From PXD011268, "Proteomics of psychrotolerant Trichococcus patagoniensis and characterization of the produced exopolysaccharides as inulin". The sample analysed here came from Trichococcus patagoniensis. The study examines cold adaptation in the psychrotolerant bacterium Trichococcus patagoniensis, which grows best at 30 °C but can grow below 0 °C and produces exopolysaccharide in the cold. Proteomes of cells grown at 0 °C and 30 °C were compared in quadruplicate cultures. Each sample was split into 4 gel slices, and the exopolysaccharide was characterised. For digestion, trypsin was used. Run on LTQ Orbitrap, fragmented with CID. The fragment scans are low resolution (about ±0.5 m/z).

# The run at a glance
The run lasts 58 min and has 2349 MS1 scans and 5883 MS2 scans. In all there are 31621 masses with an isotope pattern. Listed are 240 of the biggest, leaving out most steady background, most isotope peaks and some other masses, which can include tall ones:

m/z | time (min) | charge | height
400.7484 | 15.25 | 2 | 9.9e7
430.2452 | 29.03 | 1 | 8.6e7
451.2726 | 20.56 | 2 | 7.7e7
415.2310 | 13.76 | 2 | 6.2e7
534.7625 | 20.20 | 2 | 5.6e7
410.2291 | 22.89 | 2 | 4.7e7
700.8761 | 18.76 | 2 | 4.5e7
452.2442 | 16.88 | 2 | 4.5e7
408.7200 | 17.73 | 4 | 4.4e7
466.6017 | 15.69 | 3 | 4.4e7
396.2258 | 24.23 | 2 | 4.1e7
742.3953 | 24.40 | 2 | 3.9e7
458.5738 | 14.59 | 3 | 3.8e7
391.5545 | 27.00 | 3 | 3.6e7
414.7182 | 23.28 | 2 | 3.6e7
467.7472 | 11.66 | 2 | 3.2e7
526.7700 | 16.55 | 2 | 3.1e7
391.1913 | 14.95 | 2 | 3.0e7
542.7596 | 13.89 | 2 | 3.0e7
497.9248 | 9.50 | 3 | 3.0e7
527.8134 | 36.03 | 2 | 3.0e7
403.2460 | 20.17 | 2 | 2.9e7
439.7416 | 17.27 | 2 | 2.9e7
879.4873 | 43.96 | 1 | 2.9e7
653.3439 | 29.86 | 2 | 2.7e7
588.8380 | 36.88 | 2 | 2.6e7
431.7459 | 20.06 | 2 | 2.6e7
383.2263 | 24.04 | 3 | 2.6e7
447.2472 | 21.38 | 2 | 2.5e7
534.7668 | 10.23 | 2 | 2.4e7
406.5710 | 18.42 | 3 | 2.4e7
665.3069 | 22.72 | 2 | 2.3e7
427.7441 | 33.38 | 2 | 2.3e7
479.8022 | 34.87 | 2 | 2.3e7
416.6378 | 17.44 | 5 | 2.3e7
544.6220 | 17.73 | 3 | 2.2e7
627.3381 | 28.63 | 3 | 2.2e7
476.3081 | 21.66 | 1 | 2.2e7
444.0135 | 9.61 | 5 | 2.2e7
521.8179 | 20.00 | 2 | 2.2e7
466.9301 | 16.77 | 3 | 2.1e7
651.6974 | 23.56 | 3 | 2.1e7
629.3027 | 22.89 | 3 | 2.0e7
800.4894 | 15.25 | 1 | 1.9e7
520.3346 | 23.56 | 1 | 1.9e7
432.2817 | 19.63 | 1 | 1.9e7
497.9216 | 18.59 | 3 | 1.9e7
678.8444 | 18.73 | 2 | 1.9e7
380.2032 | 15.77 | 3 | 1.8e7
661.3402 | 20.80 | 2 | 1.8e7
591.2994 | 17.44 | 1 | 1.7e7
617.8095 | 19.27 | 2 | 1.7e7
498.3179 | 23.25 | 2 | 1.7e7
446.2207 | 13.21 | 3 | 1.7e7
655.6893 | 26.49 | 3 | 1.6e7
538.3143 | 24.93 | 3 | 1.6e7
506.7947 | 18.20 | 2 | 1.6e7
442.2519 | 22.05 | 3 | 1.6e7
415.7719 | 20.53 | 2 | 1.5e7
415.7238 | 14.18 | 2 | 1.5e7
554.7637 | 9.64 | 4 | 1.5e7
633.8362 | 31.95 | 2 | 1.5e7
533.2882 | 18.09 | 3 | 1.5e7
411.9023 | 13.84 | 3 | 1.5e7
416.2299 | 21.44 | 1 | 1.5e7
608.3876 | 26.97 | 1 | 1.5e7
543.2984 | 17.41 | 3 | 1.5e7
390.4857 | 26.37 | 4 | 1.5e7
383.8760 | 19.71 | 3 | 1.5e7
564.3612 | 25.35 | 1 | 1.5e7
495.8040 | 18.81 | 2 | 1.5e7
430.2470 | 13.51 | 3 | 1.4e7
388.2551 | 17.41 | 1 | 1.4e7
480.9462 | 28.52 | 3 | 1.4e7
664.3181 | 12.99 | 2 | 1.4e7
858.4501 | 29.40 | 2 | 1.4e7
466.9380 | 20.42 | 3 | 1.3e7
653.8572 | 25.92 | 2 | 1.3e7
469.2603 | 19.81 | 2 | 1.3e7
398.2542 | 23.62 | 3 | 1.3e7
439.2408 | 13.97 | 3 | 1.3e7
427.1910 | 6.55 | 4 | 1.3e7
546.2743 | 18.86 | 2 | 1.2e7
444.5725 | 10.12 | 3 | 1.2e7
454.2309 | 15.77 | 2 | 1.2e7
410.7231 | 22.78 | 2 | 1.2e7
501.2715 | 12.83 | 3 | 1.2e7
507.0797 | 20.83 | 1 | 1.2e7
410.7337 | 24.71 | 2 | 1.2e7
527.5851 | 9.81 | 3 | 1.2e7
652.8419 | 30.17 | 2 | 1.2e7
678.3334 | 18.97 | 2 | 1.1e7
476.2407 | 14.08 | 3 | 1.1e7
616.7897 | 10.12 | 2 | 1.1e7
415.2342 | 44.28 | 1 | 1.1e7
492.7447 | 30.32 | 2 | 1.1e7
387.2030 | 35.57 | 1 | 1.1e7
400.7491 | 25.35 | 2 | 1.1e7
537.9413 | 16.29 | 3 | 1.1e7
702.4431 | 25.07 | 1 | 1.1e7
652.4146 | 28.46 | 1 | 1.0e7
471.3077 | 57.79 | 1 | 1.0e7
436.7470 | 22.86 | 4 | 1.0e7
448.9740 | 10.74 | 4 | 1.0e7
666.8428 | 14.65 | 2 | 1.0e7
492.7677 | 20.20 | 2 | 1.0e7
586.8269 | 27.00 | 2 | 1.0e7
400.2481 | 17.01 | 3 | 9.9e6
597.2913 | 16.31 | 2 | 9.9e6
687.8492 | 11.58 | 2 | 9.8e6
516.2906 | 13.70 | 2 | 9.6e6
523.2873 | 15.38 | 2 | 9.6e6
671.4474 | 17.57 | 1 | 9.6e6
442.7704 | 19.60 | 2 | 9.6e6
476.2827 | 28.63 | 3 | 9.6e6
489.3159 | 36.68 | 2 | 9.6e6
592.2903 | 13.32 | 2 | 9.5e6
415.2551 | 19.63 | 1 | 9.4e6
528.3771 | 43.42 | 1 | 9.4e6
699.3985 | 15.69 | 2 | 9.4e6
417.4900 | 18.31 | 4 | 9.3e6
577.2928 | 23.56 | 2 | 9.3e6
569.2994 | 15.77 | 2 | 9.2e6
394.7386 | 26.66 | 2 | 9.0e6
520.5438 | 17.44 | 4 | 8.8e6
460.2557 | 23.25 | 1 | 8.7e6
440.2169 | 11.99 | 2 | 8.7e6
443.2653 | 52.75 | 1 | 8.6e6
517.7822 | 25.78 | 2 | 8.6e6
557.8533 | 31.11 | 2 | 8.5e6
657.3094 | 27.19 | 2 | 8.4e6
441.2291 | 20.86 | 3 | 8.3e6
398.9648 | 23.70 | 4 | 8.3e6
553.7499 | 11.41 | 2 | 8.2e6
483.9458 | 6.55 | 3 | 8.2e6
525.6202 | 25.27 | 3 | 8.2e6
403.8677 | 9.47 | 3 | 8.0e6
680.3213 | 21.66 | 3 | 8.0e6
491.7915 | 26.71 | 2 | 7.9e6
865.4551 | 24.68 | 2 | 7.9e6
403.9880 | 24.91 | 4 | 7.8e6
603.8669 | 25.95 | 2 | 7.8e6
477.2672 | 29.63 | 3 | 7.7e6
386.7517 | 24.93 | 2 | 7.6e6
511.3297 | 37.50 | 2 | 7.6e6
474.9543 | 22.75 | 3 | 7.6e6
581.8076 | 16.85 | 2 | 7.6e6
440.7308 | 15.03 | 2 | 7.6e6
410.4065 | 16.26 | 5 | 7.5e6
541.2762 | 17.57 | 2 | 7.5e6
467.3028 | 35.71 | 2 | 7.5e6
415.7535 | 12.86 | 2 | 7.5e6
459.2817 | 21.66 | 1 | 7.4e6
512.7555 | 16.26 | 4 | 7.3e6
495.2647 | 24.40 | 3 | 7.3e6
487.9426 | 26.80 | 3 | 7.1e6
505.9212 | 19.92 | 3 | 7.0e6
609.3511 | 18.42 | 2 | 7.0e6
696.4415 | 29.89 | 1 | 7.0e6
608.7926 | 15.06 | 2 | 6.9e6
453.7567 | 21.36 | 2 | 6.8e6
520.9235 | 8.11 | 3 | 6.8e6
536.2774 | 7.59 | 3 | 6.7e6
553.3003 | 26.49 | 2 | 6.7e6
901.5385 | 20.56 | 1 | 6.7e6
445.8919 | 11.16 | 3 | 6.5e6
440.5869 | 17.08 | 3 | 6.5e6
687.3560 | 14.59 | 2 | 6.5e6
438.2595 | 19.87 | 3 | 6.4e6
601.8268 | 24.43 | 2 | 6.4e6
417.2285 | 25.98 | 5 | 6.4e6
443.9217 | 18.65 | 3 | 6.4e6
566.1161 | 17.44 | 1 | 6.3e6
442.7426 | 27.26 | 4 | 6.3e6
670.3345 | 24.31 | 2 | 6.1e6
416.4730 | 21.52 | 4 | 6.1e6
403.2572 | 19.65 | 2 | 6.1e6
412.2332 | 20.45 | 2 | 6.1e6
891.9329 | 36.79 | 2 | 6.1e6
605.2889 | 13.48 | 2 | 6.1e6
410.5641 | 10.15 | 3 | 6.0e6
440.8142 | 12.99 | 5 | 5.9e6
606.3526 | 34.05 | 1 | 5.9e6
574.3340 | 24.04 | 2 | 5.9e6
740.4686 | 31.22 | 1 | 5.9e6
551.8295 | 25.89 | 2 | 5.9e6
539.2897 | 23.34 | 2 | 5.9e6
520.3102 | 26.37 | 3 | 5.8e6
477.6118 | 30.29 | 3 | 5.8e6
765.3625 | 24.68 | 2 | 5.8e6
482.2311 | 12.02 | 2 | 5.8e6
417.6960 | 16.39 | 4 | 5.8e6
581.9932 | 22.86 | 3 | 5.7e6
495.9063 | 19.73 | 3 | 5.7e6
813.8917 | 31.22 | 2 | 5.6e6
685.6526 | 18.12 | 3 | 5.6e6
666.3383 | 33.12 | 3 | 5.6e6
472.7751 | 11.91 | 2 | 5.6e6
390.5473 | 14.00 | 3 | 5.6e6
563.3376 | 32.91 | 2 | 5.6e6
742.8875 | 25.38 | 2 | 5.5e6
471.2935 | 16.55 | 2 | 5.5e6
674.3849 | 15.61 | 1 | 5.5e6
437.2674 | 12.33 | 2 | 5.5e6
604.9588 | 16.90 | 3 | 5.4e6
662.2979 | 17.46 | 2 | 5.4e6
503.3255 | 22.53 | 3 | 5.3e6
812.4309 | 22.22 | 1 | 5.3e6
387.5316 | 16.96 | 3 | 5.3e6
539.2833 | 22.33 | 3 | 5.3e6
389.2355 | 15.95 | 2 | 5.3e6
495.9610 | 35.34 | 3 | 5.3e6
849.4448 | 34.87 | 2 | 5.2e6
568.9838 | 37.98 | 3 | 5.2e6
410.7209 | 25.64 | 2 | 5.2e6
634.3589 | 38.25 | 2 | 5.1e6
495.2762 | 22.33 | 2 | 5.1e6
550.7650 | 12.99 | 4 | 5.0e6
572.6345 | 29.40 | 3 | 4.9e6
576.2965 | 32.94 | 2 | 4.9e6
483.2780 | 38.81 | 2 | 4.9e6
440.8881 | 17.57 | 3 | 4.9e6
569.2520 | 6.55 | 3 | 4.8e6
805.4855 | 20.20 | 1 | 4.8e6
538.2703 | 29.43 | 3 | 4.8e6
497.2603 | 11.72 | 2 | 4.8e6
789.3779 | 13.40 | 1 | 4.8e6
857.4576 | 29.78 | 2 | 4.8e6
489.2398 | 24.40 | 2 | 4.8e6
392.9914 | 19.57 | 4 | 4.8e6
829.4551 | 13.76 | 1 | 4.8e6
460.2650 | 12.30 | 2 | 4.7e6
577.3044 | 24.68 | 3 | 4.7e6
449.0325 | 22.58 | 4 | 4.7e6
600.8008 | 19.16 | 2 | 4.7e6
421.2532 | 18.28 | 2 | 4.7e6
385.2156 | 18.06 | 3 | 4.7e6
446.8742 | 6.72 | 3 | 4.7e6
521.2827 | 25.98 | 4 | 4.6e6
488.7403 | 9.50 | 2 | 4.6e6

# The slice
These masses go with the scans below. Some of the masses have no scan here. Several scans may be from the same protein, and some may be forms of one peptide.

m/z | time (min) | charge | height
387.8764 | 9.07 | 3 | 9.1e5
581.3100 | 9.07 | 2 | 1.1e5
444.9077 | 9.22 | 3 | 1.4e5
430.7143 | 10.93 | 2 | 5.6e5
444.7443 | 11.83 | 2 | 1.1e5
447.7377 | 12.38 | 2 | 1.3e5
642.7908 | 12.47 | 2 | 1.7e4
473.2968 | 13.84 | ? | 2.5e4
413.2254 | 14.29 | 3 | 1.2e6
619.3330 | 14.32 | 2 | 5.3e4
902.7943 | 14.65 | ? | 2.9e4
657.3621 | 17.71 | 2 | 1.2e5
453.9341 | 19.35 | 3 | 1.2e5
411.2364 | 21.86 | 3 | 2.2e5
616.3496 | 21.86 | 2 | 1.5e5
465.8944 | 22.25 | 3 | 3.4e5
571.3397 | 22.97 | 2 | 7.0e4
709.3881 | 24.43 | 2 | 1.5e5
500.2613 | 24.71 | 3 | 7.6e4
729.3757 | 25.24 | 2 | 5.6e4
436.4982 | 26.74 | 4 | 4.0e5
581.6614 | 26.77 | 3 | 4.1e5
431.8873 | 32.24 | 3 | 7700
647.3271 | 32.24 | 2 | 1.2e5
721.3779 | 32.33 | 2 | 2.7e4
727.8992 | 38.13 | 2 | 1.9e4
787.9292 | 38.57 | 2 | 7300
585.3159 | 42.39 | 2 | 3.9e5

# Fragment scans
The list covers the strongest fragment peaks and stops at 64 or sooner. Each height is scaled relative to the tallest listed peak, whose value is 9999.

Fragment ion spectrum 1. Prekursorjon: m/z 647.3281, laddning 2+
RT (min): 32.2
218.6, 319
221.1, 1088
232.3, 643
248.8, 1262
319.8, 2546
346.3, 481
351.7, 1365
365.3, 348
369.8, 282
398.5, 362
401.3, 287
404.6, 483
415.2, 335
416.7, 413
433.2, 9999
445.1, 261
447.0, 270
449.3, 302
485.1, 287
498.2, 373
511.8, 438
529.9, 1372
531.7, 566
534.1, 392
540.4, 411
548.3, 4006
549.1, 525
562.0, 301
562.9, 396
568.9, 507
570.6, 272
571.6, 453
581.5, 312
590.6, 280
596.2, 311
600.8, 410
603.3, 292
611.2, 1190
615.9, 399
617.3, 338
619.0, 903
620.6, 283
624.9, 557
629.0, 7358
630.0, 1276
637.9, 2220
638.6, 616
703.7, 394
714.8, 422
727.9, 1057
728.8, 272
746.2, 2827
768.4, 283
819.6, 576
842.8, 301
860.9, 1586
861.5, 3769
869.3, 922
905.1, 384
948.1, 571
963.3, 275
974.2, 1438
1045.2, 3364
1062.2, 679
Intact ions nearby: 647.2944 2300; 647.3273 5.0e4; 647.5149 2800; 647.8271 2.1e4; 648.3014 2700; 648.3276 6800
Putative peptide: TFALDVVDSNGR (confident, 99%)
Source protein: Acetyltransferase (GNAT) family protein (C8U37_10623, A0A2T5IM43)
Identified fragments: y9 974.2, y10 +A 1045.2, b2 +TF 248.8, b3 +A 319.8, a2 221.1, y4 or b4 433.2, b5-H2O or y5-H2O 529.9, y5 or b5 548.3, y7 or b7 746.2, y8 or b8 861.5

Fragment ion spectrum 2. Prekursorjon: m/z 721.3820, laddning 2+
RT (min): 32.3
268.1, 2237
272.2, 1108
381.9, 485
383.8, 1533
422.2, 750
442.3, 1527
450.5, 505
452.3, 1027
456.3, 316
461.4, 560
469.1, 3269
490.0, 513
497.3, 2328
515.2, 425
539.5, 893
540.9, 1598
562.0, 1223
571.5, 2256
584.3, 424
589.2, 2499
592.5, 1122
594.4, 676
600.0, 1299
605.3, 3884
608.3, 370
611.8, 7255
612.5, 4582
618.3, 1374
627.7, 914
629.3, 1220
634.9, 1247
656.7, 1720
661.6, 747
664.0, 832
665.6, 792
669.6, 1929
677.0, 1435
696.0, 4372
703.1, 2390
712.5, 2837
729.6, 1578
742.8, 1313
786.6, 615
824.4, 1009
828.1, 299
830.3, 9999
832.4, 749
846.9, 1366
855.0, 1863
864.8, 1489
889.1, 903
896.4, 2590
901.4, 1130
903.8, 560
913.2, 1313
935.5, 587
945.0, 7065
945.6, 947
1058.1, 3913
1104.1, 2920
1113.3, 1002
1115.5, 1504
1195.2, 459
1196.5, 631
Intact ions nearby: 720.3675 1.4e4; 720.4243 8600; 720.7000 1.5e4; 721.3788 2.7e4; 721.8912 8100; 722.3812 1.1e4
Putative peptide: LAAAGIDPDQIMAR (confident, 99%)
Source protein: DegV family protein with EDD domain (C8U37_106165, A0A2T5IMH1)
Identified fragments: y4 490.0, y5 +Q 618.3, y7 +PD 830.3, y8 +D 945.0, y9 +I 1058.1, y10 +G 1115.5, y12++ +AA 629.3, b5 383.8, b6 +I 497.3, b7 +D 611.8, b9 +PD 824.4, b12 +QIM 1196.5, y5-H2O 600.0, a6 469.1

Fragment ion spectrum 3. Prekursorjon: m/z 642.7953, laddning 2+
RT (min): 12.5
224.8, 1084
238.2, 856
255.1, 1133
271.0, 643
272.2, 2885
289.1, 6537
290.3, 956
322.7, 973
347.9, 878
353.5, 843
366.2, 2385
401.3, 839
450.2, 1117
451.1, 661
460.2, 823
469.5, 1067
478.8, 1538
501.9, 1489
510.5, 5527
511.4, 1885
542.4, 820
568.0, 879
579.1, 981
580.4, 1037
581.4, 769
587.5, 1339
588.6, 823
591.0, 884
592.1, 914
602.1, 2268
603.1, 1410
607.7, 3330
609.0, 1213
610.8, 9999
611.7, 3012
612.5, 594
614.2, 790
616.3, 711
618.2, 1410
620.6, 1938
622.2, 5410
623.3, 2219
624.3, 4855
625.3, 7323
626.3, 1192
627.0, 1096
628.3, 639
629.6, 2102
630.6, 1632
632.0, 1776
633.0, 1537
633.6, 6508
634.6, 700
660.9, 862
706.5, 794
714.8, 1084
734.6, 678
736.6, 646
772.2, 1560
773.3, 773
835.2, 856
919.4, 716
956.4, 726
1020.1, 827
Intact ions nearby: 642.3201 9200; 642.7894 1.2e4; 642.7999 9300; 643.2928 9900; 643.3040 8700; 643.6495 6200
Putative peptide: TYTM[Oxidation]GQHGFAR (confident, 98%)
Source protein: Galactose mutarotase-like enzyme (C8U37_10823, A0A2T5IKV4)
Identified fragments: y4 450.2, y5 +H 587.5, y7 +GQ 772.2, y8 +M[Oxidation] 919.4, b3 +TYT 366.2, p-H2O++ 633.6, y7 isotope 773.3

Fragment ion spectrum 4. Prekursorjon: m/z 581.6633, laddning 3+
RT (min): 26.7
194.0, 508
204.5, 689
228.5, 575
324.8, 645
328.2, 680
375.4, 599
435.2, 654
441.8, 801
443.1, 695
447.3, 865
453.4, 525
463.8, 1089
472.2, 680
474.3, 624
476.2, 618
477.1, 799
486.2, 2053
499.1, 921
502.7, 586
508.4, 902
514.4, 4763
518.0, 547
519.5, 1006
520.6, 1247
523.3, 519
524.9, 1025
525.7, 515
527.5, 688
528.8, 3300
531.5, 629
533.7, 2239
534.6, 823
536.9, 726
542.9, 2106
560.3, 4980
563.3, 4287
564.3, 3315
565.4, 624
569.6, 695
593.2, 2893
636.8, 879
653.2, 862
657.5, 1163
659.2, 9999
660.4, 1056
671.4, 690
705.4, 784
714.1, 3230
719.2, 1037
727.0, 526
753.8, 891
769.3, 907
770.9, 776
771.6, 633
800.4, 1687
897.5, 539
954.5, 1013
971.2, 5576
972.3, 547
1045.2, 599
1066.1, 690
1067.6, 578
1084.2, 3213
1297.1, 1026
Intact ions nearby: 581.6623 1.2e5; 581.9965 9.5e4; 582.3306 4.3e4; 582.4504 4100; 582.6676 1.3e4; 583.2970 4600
Putative peptide: SDLNKLENGIVIDGKK (confident, 99%)
Source protein: Pseudouridine synthase (C8U37_10762, A0A2T5ILJ4)
Identified fragments: y4 447.3, y5 +I 560.3, y6 +V 659.2, y9++ +NGI 472.2, y10++ +E 536.9, y11++ +L 593.2, y12++ +K 657.5, y13++ +N 714.1, y14++ +L 770.9, y14+++ 514.4, b6 671.4, b7 +E 800.4, b9 +NG 971.2, b9++ 486.2, b10 +I 1084.2, b10++ 542.9, y13-H2O++ 705.4, b6-H2O 653.2, b10-H2O++ 533.7, y6 isotope 660.4, b9 isotope 972.3

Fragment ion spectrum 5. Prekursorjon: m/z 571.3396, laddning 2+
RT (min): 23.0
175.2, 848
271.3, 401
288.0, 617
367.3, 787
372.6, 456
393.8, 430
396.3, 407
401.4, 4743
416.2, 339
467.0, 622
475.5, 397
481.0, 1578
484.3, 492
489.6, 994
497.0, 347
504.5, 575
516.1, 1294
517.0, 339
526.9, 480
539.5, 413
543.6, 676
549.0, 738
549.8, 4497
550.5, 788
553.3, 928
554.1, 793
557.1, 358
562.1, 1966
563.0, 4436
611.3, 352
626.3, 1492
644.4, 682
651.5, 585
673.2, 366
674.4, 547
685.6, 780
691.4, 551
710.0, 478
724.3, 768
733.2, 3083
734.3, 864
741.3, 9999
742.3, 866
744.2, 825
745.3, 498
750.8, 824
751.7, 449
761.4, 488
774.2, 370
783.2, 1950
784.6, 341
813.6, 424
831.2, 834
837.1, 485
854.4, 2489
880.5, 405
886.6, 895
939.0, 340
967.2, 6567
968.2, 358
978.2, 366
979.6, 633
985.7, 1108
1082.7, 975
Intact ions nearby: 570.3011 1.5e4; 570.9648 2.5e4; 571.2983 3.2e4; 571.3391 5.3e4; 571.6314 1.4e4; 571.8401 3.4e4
Putative peptide: RVLQEDLIR (confident, 98%)
Source protein: Acetyltransferase (GNAT) family protein (C8U37_10623, A0A2T5IM43)
Identified fragments: y1 +R 175.2, y2 +I 288.0, y3 +L 401.4, y4 +D 516.1, y7 +LQE 886.6, y8 +V 985.7, b5 626.3, b6 +D 741.3, b7 +L 854.4, b8 +I 967.2, b6-NH3 724.3, p-H2O++ 562.1, y4 isotope 517.0, b6 isotope 742.3, b8 isotope 968.2

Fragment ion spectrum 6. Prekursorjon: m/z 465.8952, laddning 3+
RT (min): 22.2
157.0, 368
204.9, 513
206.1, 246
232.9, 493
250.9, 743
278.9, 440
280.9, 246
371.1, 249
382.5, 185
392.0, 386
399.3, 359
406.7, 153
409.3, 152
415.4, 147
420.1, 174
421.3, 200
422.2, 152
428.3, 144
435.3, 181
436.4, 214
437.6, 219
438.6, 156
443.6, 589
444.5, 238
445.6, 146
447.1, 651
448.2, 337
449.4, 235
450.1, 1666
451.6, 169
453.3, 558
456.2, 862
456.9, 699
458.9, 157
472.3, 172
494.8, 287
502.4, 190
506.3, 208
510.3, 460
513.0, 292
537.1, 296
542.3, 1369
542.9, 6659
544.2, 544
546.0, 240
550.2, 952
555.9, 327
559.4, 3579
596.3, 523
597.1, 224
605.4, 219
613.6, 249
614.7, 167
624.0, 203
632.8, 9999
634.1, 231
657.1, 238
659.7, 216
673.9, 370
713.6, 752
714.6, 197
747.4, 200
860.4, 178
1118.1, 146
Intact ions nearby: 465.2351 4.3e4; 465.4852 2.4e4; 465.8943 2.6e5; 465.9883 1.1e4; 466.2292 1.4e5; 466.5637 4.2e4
Putative peptide: MFEKIDC[Carbamidomethyl]PVEK (likely, 70%)
Source protein: Pseudouridine synthase (C8U37_10762, A0A2T5ILJ4), if the peptide is right
Identified fragments: y7 860.4, y8++ +K 494.8, y9++ +E 559.4, y10++ +F 632.8, y9-H2O++ 550.2

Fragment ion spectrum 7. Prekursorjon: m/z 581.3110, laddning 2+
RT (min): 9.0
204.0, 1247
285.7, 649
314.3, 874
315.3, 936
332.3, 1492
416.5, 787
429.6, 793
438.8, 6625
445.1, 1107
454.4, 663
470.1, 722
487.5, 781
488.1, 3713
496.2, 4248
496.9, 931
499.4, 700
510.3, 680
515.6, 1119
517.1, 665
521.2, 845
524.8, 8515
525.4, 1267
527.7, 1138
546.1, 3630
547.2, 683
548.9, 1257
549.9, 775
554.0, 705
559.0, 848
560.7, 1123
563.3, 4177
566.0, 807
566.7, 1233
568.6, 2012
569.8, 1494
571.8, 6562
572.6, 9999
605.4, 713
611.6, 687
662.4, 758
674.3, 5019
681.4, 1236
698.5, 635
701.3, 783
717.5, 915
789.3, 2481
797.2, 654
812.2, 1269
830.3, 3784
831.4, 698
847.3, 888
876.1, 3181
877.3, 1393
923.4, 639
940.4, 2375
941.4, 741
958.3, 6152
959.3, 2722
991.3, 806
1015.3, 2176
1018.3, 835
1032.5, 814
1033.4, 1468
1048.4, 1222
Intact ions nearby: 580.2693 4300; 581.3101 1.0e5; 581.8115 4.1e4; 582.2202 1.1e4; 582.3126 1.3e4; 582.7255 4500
Putative peptide: LGDSDKTIQGK (confident, 99%)
Source protein: tRNA pseudouridine synthase A (truA, A0A2T5IM93)
Identified fragments: y2 +GK 204.0, y4 +IQ 445.1, y5 +T 546.1, y6 +K 674.3, y7 +D 789.3, y8++ +S 438.8, y9 +D 991.3, y9++ 496.2, y10 +G 1048.4, y10++ 524.8, b5 488.1, b8 +KTI 830.3, b9 +Q 958.3, b10 +G 1015.3, y8-H2O++ 429.6, b5-H2O 470.1, b8-H2O 812.2, b9-H2O 940.4, p-H2O++ 572.6, y5 isotope 547.2, b8 isotope 831.4, b9 isotope 959.3

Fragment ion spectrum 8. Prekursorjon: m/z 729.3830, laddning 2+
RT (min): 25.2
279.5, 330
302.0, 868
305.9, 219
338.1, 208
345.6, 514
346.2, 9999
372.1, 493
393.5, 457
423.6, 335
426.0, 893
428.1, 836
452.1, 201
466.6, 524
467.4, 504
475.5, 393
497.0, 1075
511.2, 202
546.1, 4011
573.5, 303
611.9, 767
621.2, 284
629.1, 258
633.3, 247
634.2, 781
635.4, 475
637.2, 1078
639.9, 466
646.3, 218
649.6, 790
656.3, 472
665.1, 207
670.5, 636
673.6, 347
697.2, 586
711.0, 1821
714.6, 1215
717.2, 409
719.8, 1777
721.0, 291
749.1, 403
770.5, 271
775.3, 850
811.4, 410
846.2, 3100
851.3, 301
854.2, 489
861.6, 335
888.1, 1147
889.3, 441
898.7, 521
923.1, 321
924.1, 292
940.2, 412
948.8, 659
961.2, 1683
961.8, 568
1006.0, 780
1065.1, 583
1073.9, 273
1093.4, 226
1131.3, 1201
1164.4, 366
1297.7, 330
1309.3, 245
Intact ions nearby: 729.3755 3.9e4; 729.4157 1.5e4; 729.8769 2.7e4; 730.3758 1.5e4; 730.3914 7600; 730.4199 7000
Against scan 2, this peptide measures about 16.00 Da heavier. Recurring here: scan 2's b6. Shifted by that mass, divided by the ion's charge: scan 2's y5 to 634.2, y7 to 846.2, y8 to 961.2, y10 to 1131.3, y12++ to 637.2.
Putative peptide: LAAAGIDPDQIM[Oxidation]AR (probable, 90%)
Source protein: DegV family protein with EDD domain (C8U37_106165, A0A2T5IMH1)
Identified fragments: y5 634.2, y6 +D 749.1, y7 +P 846.2, y7++ 423.6, y8 +D 961.2, y10 +GI 1131.3, y12++ +AA 637.2, b6 497.0

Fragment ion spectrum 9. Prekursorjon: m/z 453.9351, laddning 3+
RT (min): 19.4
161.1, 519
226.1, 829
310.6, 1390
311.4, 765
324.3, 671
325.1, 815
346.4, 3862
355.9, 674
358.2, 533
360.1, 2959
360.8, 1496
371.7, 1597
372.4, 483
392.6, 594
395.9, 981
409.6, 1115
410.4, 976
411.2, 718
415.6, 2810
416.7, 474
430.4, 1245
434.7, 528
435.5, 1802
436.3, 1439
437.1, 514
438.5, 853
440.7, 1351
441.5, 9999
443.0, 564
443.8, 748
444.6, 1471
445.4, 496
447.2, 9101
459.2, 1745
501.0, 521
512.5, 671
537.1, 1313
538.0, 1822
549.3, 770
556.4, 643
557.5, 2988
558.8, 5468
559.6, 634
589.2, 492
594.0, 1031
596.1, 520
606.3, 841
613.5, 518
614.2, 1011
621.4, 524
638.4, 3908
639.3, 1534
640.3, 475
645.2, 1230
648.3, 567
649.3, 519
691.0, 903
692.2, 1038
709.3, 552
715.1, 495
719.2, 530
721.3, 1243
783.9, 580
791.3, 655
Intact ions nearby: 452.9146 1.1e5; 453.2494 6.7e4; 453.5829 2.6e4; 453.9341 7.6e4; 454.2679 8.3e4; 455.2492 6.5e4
Putative peptide: DKGAEITSVIAKK (confident, 99%)
Source protein: Galactose mutarotase-like enzyme (C8U37_10823, A0A2T5IKV4)
Identified fragments: y3 +AKK 346.4, y4 +I 459.2, y6 +SV 645.2, y8++ +IT 430.4, y11++ +GAE 558.8, b5 501.0, b6 +I 614.2, b7++ +T 358.2, b2-H2O 226.1

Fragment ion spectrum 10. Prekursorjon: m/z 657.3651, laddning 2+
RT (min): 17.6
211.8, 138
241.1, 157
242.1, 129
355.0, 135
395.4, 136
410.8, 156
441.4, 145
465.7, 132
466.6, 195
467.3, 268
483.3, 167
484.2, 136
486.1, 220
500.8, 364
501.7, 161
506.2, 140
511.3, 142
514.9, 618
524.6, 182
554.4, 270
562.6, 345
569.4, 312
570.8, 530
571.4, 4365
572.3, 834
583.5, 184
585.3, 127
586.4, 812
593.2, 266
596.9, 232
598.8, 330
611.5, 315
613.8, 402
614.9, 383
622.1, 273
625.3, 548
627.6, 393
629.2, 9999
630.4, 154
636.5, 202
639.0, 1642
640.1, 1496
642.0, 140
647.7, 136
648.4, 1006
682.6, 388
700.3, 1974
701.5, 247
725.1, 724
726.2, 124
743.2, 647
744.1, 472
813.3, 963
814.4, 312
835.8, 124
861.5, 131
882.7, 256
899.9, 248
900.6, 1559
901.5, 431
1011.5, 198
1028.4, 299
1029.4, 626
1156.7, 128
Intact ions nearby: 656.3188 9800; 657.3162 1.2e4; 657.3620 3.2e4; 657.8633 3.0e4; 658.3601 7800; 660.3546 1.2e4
Putative peptide: TAIQSLEPGNKR (confident, 99%)
Source protein: Galactose mutarotase-like enzyme (C8U37_10823, A0A2T5IKV4)
Identified fragments: y6 700.3, y7 +L 813.3, y8 +S 900.6, y9 +Q 1028.4, y9++ 514.9, b7 743.2, a6 586.4, y5 or y10++ 571.4, p-H2O++ 648.4, y7 isotope 814.4, y8 isotope 901.5

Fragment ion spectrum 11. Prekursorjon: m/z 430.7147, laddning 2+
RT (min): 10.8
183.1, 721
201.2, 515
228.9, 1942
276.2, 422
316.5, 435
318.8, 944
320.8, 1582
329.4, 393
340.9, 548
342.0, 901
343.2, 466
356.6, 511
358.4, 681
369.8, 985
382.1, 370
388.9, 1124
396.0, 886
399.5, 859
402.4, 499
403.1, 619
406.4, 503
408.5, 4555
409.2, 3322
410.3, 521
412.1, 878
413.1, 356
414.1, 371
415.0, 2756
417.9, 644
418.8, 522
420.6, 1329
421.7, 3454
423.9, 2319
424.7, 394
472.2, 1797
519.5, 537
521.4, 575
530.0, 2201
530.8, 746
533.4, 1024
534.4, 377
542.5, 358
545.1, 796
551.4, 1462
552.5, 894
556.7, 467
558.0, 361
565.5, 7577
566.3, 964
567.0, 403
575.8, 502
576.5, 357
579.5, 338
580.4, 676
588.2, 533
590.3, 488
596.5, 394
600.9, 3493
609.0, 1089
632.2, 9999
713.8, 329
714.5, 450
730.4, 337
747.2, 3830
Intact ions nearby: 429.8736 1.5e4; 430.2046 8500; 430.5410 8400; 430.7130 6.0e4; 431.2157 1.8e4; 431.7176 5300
Putative peptide: IDC[Carbamidomethyl]PVEK (probable, 95%)
Source protein: Pseudouridine synthase (C8U37_10762, A0A2T5ILJ4)
Identified fragments: y4 472.2, y5 +C[Carbamidomethyl] 632.2, y6 +D 747.2, b2 +ID 228.9, b3 +C[Carbamidomethyl] 388.9, b5-H2O 567.0, p-H2O++ 421.7

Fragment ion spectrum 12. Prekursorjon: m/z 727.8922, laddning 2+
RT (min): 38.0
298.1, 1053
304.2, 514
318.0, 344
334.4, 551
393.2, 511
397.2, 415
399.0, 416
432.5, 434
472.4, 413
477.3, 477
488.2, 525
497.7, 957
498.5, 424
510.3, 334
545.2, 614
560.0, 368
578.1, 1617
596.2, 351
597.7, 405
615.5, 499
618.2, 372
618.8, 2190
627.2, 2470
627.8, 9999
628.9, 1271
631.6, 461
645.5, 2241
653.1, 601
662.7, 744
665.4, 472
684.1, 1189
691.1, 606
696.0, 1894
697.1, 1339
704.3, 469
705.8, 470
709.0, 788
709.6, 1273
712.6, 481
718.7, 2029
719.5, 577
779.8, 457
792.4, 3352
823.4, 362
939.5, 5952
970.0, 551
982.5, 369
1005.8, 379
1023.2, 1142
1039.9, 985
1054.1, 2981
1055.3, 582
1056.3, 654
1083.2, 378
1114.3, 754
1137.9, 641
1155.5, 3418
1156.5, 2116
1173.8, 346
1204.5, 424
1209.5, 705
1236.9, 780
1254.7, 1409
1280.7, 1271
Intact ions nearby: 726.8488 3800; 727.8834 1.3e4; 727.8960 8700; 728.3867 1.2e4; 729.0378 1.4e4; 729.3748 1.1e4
Putative peptide: TVVTDFFNVKER (confident, 99%)
Source protein: Pseudouridine synthase (C8U37_10762, A0A2T5ILJ4)
Identified fragments: y2 +ER 304.2, y5 +NVK 645.5, y6 +F 792.4, y7 +F 939.5, y9 +TD 1155.5, y9++ 578.1, y10 +V 1254.7, y10++ 627.8, b11 1280.7, y10-H2O++ 618.8, a5 488.2, p-H2O++ 718.7, y9 isotope 1156.5

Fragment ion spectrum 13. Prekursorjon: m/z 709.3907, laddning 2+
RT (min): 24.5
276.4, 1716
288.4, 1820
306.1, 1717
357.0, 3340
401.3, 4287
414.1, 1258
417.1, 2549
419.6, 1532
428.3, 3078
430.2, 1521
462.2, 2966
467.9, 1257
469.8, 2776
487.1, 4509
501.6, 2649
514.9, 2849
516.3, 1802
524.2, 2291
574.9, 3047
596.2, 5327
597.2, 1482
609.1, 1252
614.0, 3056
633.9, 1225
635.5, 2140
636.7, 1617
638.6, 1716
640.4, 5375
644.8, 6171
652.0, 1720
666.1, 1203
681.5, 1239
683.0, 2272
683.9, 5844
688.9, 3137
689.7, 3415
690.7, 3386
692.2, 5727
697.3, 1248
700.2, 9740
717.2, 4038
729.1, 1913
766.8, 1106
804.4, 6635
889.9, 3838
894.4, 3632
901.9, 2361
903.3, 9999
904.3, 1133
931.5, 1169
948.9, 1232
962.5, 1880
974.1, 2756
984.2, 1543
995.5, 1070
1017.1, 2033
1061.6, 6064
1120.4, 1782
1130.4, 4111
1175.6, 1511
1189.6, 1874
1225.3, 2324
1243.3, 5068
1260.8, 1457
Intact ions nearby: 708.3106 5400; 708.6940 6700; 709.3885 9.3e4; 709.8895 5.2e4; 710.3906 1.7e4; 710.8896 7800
Putative peptide: IENSAVSSQTLLR (confident, 99%)
Source protein: RpiR family transcriptional regulator (C8U37_11657, A0A2T5IFU3)
Identified fragments: y3 +LLR 401.3, y6 +SQT 717.2, y7 +S 804.4, y8 +V 903.3, y10 +SA 1061.6, y11 +N 1175.6, b3 +IEN 357.0, b5 +SA 514.9, b6 +V 614.0, b11 1130.4, b12 +L 1243.3, b6-H2O 596.2, b12-H2O 1225.3, p-H2O++ 700.2, b6-H2O isotope 597.2, y8 isotope 904.3

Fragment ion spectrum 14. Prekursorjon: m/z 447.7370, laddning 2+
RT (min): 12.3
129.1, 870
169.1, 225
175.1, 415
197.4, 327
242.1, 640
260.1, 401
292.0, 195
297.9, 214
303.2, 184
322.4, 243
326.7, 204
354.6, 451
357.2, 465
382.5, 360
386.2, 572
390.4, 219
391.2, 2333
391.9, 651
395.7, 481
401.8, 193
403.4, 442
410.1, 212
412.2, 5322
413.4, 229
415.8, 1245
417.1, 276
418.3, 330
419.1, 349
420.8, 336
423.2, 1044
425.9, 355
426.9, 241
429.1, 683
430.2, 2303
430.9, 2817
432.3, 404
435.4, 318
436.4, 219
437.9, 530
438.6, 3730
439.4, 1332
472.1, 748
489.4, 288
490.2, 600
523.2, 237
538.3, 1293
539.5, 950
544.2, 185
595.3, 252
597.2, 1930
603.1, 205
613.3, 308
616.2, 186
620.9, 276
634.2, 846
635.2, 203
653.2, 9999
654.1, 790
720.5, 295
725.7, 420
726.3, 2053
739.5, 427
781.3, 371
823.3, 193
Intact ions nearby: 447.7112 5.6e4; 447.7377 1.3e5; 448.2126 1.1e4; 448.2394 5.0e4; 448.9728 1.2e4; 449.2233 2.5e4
Putative peptide: LKDDTFR (probable, 90%)
Source protein: Galactose mutarotase-like enzyme (C8U37_10823, A0A2T5IKV4)
Identified fragments: y1 +R 175.1, y3 +TF 423.2, y4 +D 538.3, y5 +D 653.2, y6 +K 781.3, y6++ 391.2, b2 +LK 242.1, b3 +D 357.2, p-H2O++ 438.6, y5 isotope 654.1

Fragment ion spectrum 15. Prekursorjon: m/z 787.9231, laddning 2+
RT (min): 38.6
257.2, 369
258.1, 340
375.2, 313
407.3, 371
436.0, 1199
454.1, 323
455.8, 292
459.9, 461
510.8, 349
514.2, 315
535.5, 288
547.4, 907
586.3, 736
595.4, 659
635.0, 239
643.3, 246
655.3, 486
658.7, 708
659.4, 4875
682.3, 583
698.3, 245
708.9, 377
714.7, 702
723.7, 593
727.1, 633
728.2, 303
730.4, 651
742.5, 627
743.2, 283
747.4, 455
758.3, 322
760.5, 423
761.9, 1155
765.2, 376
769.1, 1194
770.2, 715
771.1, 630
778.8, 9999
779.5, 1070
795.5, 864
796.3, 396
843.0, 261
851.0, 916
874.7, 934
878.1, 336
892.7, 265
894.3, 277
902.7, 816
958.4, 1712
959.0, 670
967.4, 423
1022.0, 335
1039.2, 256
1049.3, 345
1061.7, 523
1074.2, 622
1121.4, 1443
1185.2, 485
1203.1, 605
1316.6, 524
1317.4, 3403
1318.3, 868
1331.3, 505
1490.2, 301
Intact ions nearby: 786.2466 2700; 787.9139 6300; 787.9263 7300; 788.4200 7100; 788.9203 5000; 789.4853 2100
Putative peptide: EQPVYYLFYKPK (confident, 99%)
Source protein: Pseudouridine synthase (C8U37_10762, A0A2T5ILJ4)
Identified fragments: y5 682.3, y6 +L 795.5, y7 +Y 958.4, y8 +Y 1121.4, y10 +PV 1317.4, y10++ 659.4, b4 454.1, b4-H2O 436.0, p-H2O++ 778.8, y6 isotope 796.3, y10 isotope 1318.3

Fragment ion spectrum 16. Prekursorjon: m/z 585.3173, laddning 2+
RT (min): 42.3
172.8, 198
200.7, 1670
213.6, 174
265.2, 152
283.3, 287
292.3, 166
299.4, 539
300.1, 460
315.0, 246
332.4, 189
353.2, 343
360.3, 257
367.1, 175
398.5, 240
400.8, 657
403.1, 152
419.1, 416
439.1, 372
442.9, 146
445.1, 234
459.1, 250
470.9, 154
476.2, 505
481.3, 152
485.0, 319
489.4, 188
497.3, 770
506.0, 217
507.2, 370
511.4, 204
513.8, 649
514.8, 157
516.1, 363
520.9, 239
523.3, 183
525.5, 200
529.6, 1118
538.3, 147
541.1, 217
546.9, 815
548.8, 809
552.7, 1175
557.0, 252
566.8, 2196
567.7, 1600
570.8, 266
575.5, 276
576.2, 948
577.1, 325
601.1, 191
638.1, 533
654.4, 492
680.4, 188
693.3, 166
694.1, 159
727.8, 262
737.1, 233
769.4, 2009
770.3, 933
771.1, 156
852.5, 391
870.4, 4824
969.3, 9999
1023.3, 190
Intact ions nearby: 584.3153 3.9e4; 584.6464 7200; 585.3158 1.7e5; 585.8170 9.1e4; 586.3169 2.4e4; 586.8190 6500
Compared with scan 12, this peptide measures about 285.15 Da lighter. Moved by the same mass: that scan's y5 to 360.3 (y3 here), y6 to 507.2 (y4 here), y7 to 654.4 (y5 here), y9 to 870.4 (y7 here), y10 to 969.3 (y8 here).
Putative peptide: TVVTDFFNVK (confident, 99%)
Source protein: Pseudouridine synthase (C8U37_10762, A0A2T5ILJ4)
Identified fragments: y3 +NVK 360.3, y4 +F 507.2, y5 +F 654.4, y6 +D 769.4, y7 +T 870.4, y8 +V 969.3, b2 +TV 200.7, b3 +V 300.1, b5 +TD 516.1, p-H2O++ 576.2, y6 isotope 770.3

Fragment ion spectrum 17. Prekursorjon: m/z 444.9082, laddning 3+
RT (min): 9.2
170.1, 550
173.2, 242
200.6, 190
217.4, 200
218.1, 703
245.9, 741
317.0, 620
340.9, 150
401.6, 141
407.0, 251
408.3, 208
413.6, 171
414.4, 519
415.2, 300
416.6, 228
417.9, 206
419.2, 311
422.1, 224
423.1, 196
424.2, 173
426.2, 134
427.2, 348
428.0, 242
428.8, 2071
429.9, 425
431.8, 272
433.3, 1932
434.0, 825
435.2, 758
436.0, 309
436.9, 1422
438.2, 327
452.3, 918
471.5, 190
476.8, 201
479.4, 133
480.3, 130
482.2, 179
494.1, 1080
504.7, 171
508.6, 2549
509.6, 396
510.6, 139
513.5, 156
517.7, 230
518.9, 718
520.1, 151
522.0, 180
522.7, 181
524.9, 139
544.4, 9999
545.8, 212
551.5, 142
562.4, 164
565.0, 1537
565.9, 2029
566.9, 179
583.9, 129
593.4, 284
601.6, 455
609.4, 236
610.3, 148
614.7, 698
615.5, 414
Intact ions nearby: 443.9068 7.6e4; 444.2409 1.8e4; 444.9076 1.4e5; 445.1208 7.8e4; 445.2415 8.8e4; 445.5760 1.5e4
Putative peptide: NMALANEKASKR (confident, 98%)
Source protein: Pseudouridine synthase (C8U37_10762, A0A2T5ILJ4)
Identified fragments: y7++ 416.6, y8++ +A 452.3, y9++ +L 508.6, y10++ +A 544.4, b2 +NM 245.9, b3 +A 317.0, b8++ 436.9

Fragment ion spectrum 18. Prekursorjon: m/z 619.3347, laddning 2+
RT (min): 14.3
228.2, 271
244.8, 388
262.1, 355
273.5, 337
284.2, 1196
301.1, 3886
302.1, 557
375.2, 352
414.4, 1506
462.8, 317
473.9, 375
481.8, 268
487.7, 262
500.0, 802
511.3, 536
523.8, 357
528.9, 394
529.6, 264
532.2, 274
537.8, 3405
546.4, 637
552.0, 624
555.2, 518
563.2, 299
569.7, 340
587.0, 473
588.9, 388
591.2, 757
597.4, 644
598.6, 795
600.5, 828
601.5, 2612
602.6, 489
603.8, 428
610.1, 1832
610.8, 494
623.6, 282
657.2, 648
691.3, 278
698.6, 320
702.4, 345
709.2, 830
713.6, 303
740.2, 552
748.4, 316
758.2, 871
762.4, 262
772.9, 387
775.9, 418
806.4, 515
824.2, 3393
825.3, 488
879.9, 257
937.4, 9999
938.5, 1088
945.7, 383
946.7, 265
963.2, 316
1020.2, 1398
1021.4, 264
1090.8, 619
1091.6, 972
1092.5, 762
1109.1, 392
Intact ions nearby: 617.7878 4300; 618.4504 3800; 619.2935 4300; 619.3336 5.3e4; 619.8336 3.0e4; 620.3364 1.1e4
Putative peptide: YHIDKTYVAK (confident, 99%)
Source protein: Pseudouridine synthase (C8U37_10762, A0A2T5ILJ4)
Identified fragments: y6 709.2, y7 +D 824.2, y8 +I 937.4, y9++ +H 537.8, b2 +YH 301.1, b3 +I 414.4, b5 +DK 657.2, b6 +T 758.2, b8 +YV 1020.2, b9 +A 1091.6, y5-H2O 563.2, y6-H2O 691.3, y7-H2O 806.4, b6-H2O 740.2, p-H2O++ 610.1, y7 isotope 825.3, y8 isotope 938.5, b9 isotope 1092.5

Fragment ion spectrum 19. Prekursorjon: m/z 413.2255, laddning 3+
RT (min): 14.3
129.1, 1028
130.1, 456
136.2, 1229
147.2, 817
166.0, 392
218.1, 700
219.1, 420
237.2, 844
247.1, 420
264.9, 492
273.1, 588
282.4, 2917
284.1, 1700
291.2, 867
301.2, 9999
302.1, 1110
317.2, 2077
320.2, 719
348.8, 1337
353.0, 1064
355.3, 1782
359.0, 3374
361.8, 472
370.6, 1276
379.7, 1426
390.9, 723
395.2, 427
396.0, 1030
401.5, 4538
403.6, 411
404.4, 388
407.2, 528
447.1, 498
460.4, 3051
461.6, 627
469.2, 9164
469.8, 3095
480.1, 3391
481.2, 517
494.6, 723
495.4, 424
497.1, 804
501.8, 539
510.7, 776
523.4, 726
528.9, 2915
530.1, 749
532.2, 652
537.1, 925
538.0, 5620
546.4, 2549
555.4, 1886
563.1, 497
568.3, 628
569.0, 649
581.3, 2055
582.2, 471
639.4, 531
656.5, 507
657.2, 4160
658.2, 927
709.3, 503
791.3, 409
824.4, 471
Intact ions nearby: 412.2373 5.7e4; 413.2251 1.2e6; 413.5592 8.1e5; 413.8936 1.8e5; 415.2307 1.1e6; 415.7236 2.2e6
The same neutral mass as scan 18, in a different charge state and at about the same time. Shared peaks include scan 18's b2, b5, y6, y7 and y9++.
Putative peptide: YHIDKTYVAK (confident, 99%)
Source protein: Pseudouridine synthase (C8U37_10762, A0A2T5ILJ4)
Identified fragments: y1 +K 147.2, y2 +A 218.1, y3 +V 317.2, y4 +Y 480.1, y5 +T 581.3, y5++ 291.2, y6 +K 709.3, y6++ 355.3, y6+++ 237.2, y7 +D 824.4, y8++ +I 469.2, y9++ +H 538.0, y9+++ 359.0, b2 +YH 301.2, b5 +IDK 657.2, b6++ +T 379.7, b8++ +YV 510.7, b9++ +A 546.4, y1-H2O 129.1, b6-H2O++ 370.6, a2 273.1, y9-H2O++ or b4 528.9, y4 isotope 481.2, y5 isotope 582.2, b5 isotope 658.2

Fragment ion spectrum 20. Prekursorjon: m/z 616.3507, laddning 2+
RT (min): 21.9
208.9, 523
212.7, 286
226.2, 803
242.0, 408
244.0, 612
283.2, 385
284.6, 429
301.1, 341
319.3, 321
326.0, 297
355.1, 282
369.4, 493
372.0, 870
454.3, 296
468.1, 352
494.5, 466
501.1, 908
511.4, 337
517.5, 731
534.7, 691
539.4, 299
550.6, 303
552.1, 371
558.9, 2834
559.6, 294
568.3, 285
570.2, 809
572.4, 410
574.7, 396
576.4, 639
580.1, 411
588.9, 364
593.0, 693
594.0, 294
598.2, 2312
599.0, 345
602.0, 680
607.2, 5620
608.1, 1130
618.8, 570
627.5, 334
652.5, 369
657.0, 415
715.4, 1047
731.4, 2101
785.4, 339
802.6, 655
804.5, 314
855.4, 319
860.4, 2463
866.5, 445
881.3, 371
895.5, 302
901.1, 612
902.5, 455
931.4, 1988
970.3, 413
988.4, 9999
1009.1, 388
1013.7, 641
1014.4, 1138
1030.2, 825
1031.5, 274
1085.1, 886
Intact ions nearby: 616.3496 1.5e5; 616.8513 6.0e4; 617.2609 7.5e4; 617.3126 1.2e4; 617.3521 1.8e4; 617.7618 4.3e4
Putative peptide: DKGAEITSVIAK (confident, 99%)
Source protein: Galactose mutarotase-like enzyme (C8U37_10823, A0A2T5IKV4)
Identified fragments: y7 731.4, y8 +E 860.4, y9 +A 931.4, y10 +G 988.4, y11++ +K 558.9, b2 +DK 244.0, b3 +G 301.1, b4 +A 372.0, b5 +E 501.1, b7 +IT 715.4, b10 +SVI 1014.4, b2-H2O 226.2, b4-NH3 355.1, p-H2O++ 607.2

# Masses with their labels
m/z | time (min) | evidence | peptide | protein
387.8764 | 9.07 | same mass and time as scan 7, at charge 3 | LGDSDKTIQGK | truA
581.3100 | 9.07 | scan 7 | LGDSDKTIQGK | truA
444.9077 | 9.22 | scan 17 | NMALANEKASKR | Pseudouridine synthase (A0A2T5ILJ4)
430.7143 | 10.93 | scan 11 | IDC[Carbamidomethyl]PVEK | Pseudouridine synthase (A0A2T5ILJ4)
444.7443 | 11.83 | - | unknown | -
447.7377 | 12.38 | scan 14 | LKDDTFR | Galactose mutarotase-like enzyme (A0A2T5IKV4)
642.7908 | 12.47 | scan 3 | TYTM[Oxidation]GQHGFAR | Galactose mutarotase-like enzyme (A0A2T5IKV4)
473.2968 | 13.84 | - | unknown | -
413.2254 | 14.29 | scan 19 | YHIDKTYVAK | Pseudouridine synthase (A0A2T5ILJ4)
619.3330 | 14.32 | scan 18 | YHIDKTYVAK | Pseudouridine synthase (A0A2T5ILJ4)
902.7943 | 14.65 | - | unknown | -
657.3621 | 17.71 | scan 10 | TAIQSLEPGNKR | Galactose mutarotase-like enzyme (A0A2T5IKV4)
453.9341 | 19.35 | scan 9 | DKGAEITSVIAKK | Galactose mutarotase-like enzyme (A0A2T5IKV4)
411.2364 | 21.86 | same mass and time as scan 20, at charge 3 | DKGAEITSVIAK | Galactose mutarotase-like enzyme (A0A2T5IKV4)
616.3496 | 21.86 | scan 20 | DKGAEITSVIAK | Galactose mutarotase-like enzyme (A0A2T5IKV4)
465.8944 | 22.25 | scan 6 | MFEKIDC[Carbamidomethyl]PVEK (uncertain) | Pseudouridine synthase (A0A2T5ILJ4), if the peptide is right
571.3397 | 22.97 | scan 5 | RVLQEDLIR | Acetyltransferase (GNAT) family protein (A0A2T5IM43)
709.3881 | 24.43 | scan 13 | IENSAVSSQTLLR | RpiR family transcriptional regulator (A0A2T5IFU3)
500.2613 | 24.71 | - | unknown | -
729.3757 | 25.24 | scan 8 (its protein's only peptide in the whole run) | LAAAGIDPDQIM[Oxidation]AR | DegV family protein with EDD domain (A0A2T5IMH1) (rests on one peptide)
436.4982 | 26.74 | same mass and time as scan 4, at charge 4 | SDLNKLENGIVIDGKK | Pseudouridine synthase (A0A2T5ILJ4)
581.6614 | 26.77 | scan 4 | SDLNKLENGIVIDGKK | Pseudouridine synthase (A0A2T5ILJ4)
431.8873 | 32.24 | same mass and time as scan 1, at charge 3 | TFALDVVDSNGR | Acetyltransferase (GNAT) family protein (A0A2T5IM43)
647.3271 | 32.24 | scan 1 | TFALDVVDSNGR | Acetyltransferase (GNAT) family protein (A0A2T5IM43)
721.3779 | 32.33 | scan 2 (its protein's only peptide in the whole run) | LAAAGIDPDQIMAR | DegV family protein with EDD domain (A0A2T5IMH1) (rests on one peptide)
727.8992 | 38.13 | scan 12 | TVVTDFFNVKER | Pseudouridine synthase (A0A2T5ILJ4)
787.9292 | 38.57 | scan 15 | EQPVYYLFYKPK | Pseudouridine synthase (A0A2T5ILJ4)
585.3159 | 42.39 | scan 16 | TVVTDFFNVK | Pseudouridine synthase (A0A2T5ILJ4)

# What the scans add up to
- Scans 1 and 5: 2 peptides of Acetyltransferase (GNAT) family protein (C8U37_10623, A0A2T5IM43). These scans cover residues 48-56 and 148-159 of its 203 residues.
- Scans 3, 9, 10, 14 and 20: 5 peptides of Galactose mutarotase-like enzyme (C8U37_10823, A0A2T5IKV4). These scans cover residues 16-28, 56-62, 67-77 and 270-281 of its 290 residues.
- Scans 4, 11, 12, 15, 16, 17, 18 and 19: 7 peptides of Pseudouridine synthase (C8U37_10762, A0A2T5ILJ4). These scans cover residues 58-69, 82-93, 125-134, 142-157, 196-202 and 234-245 of its 245 residues. Scan 6 may belong here too.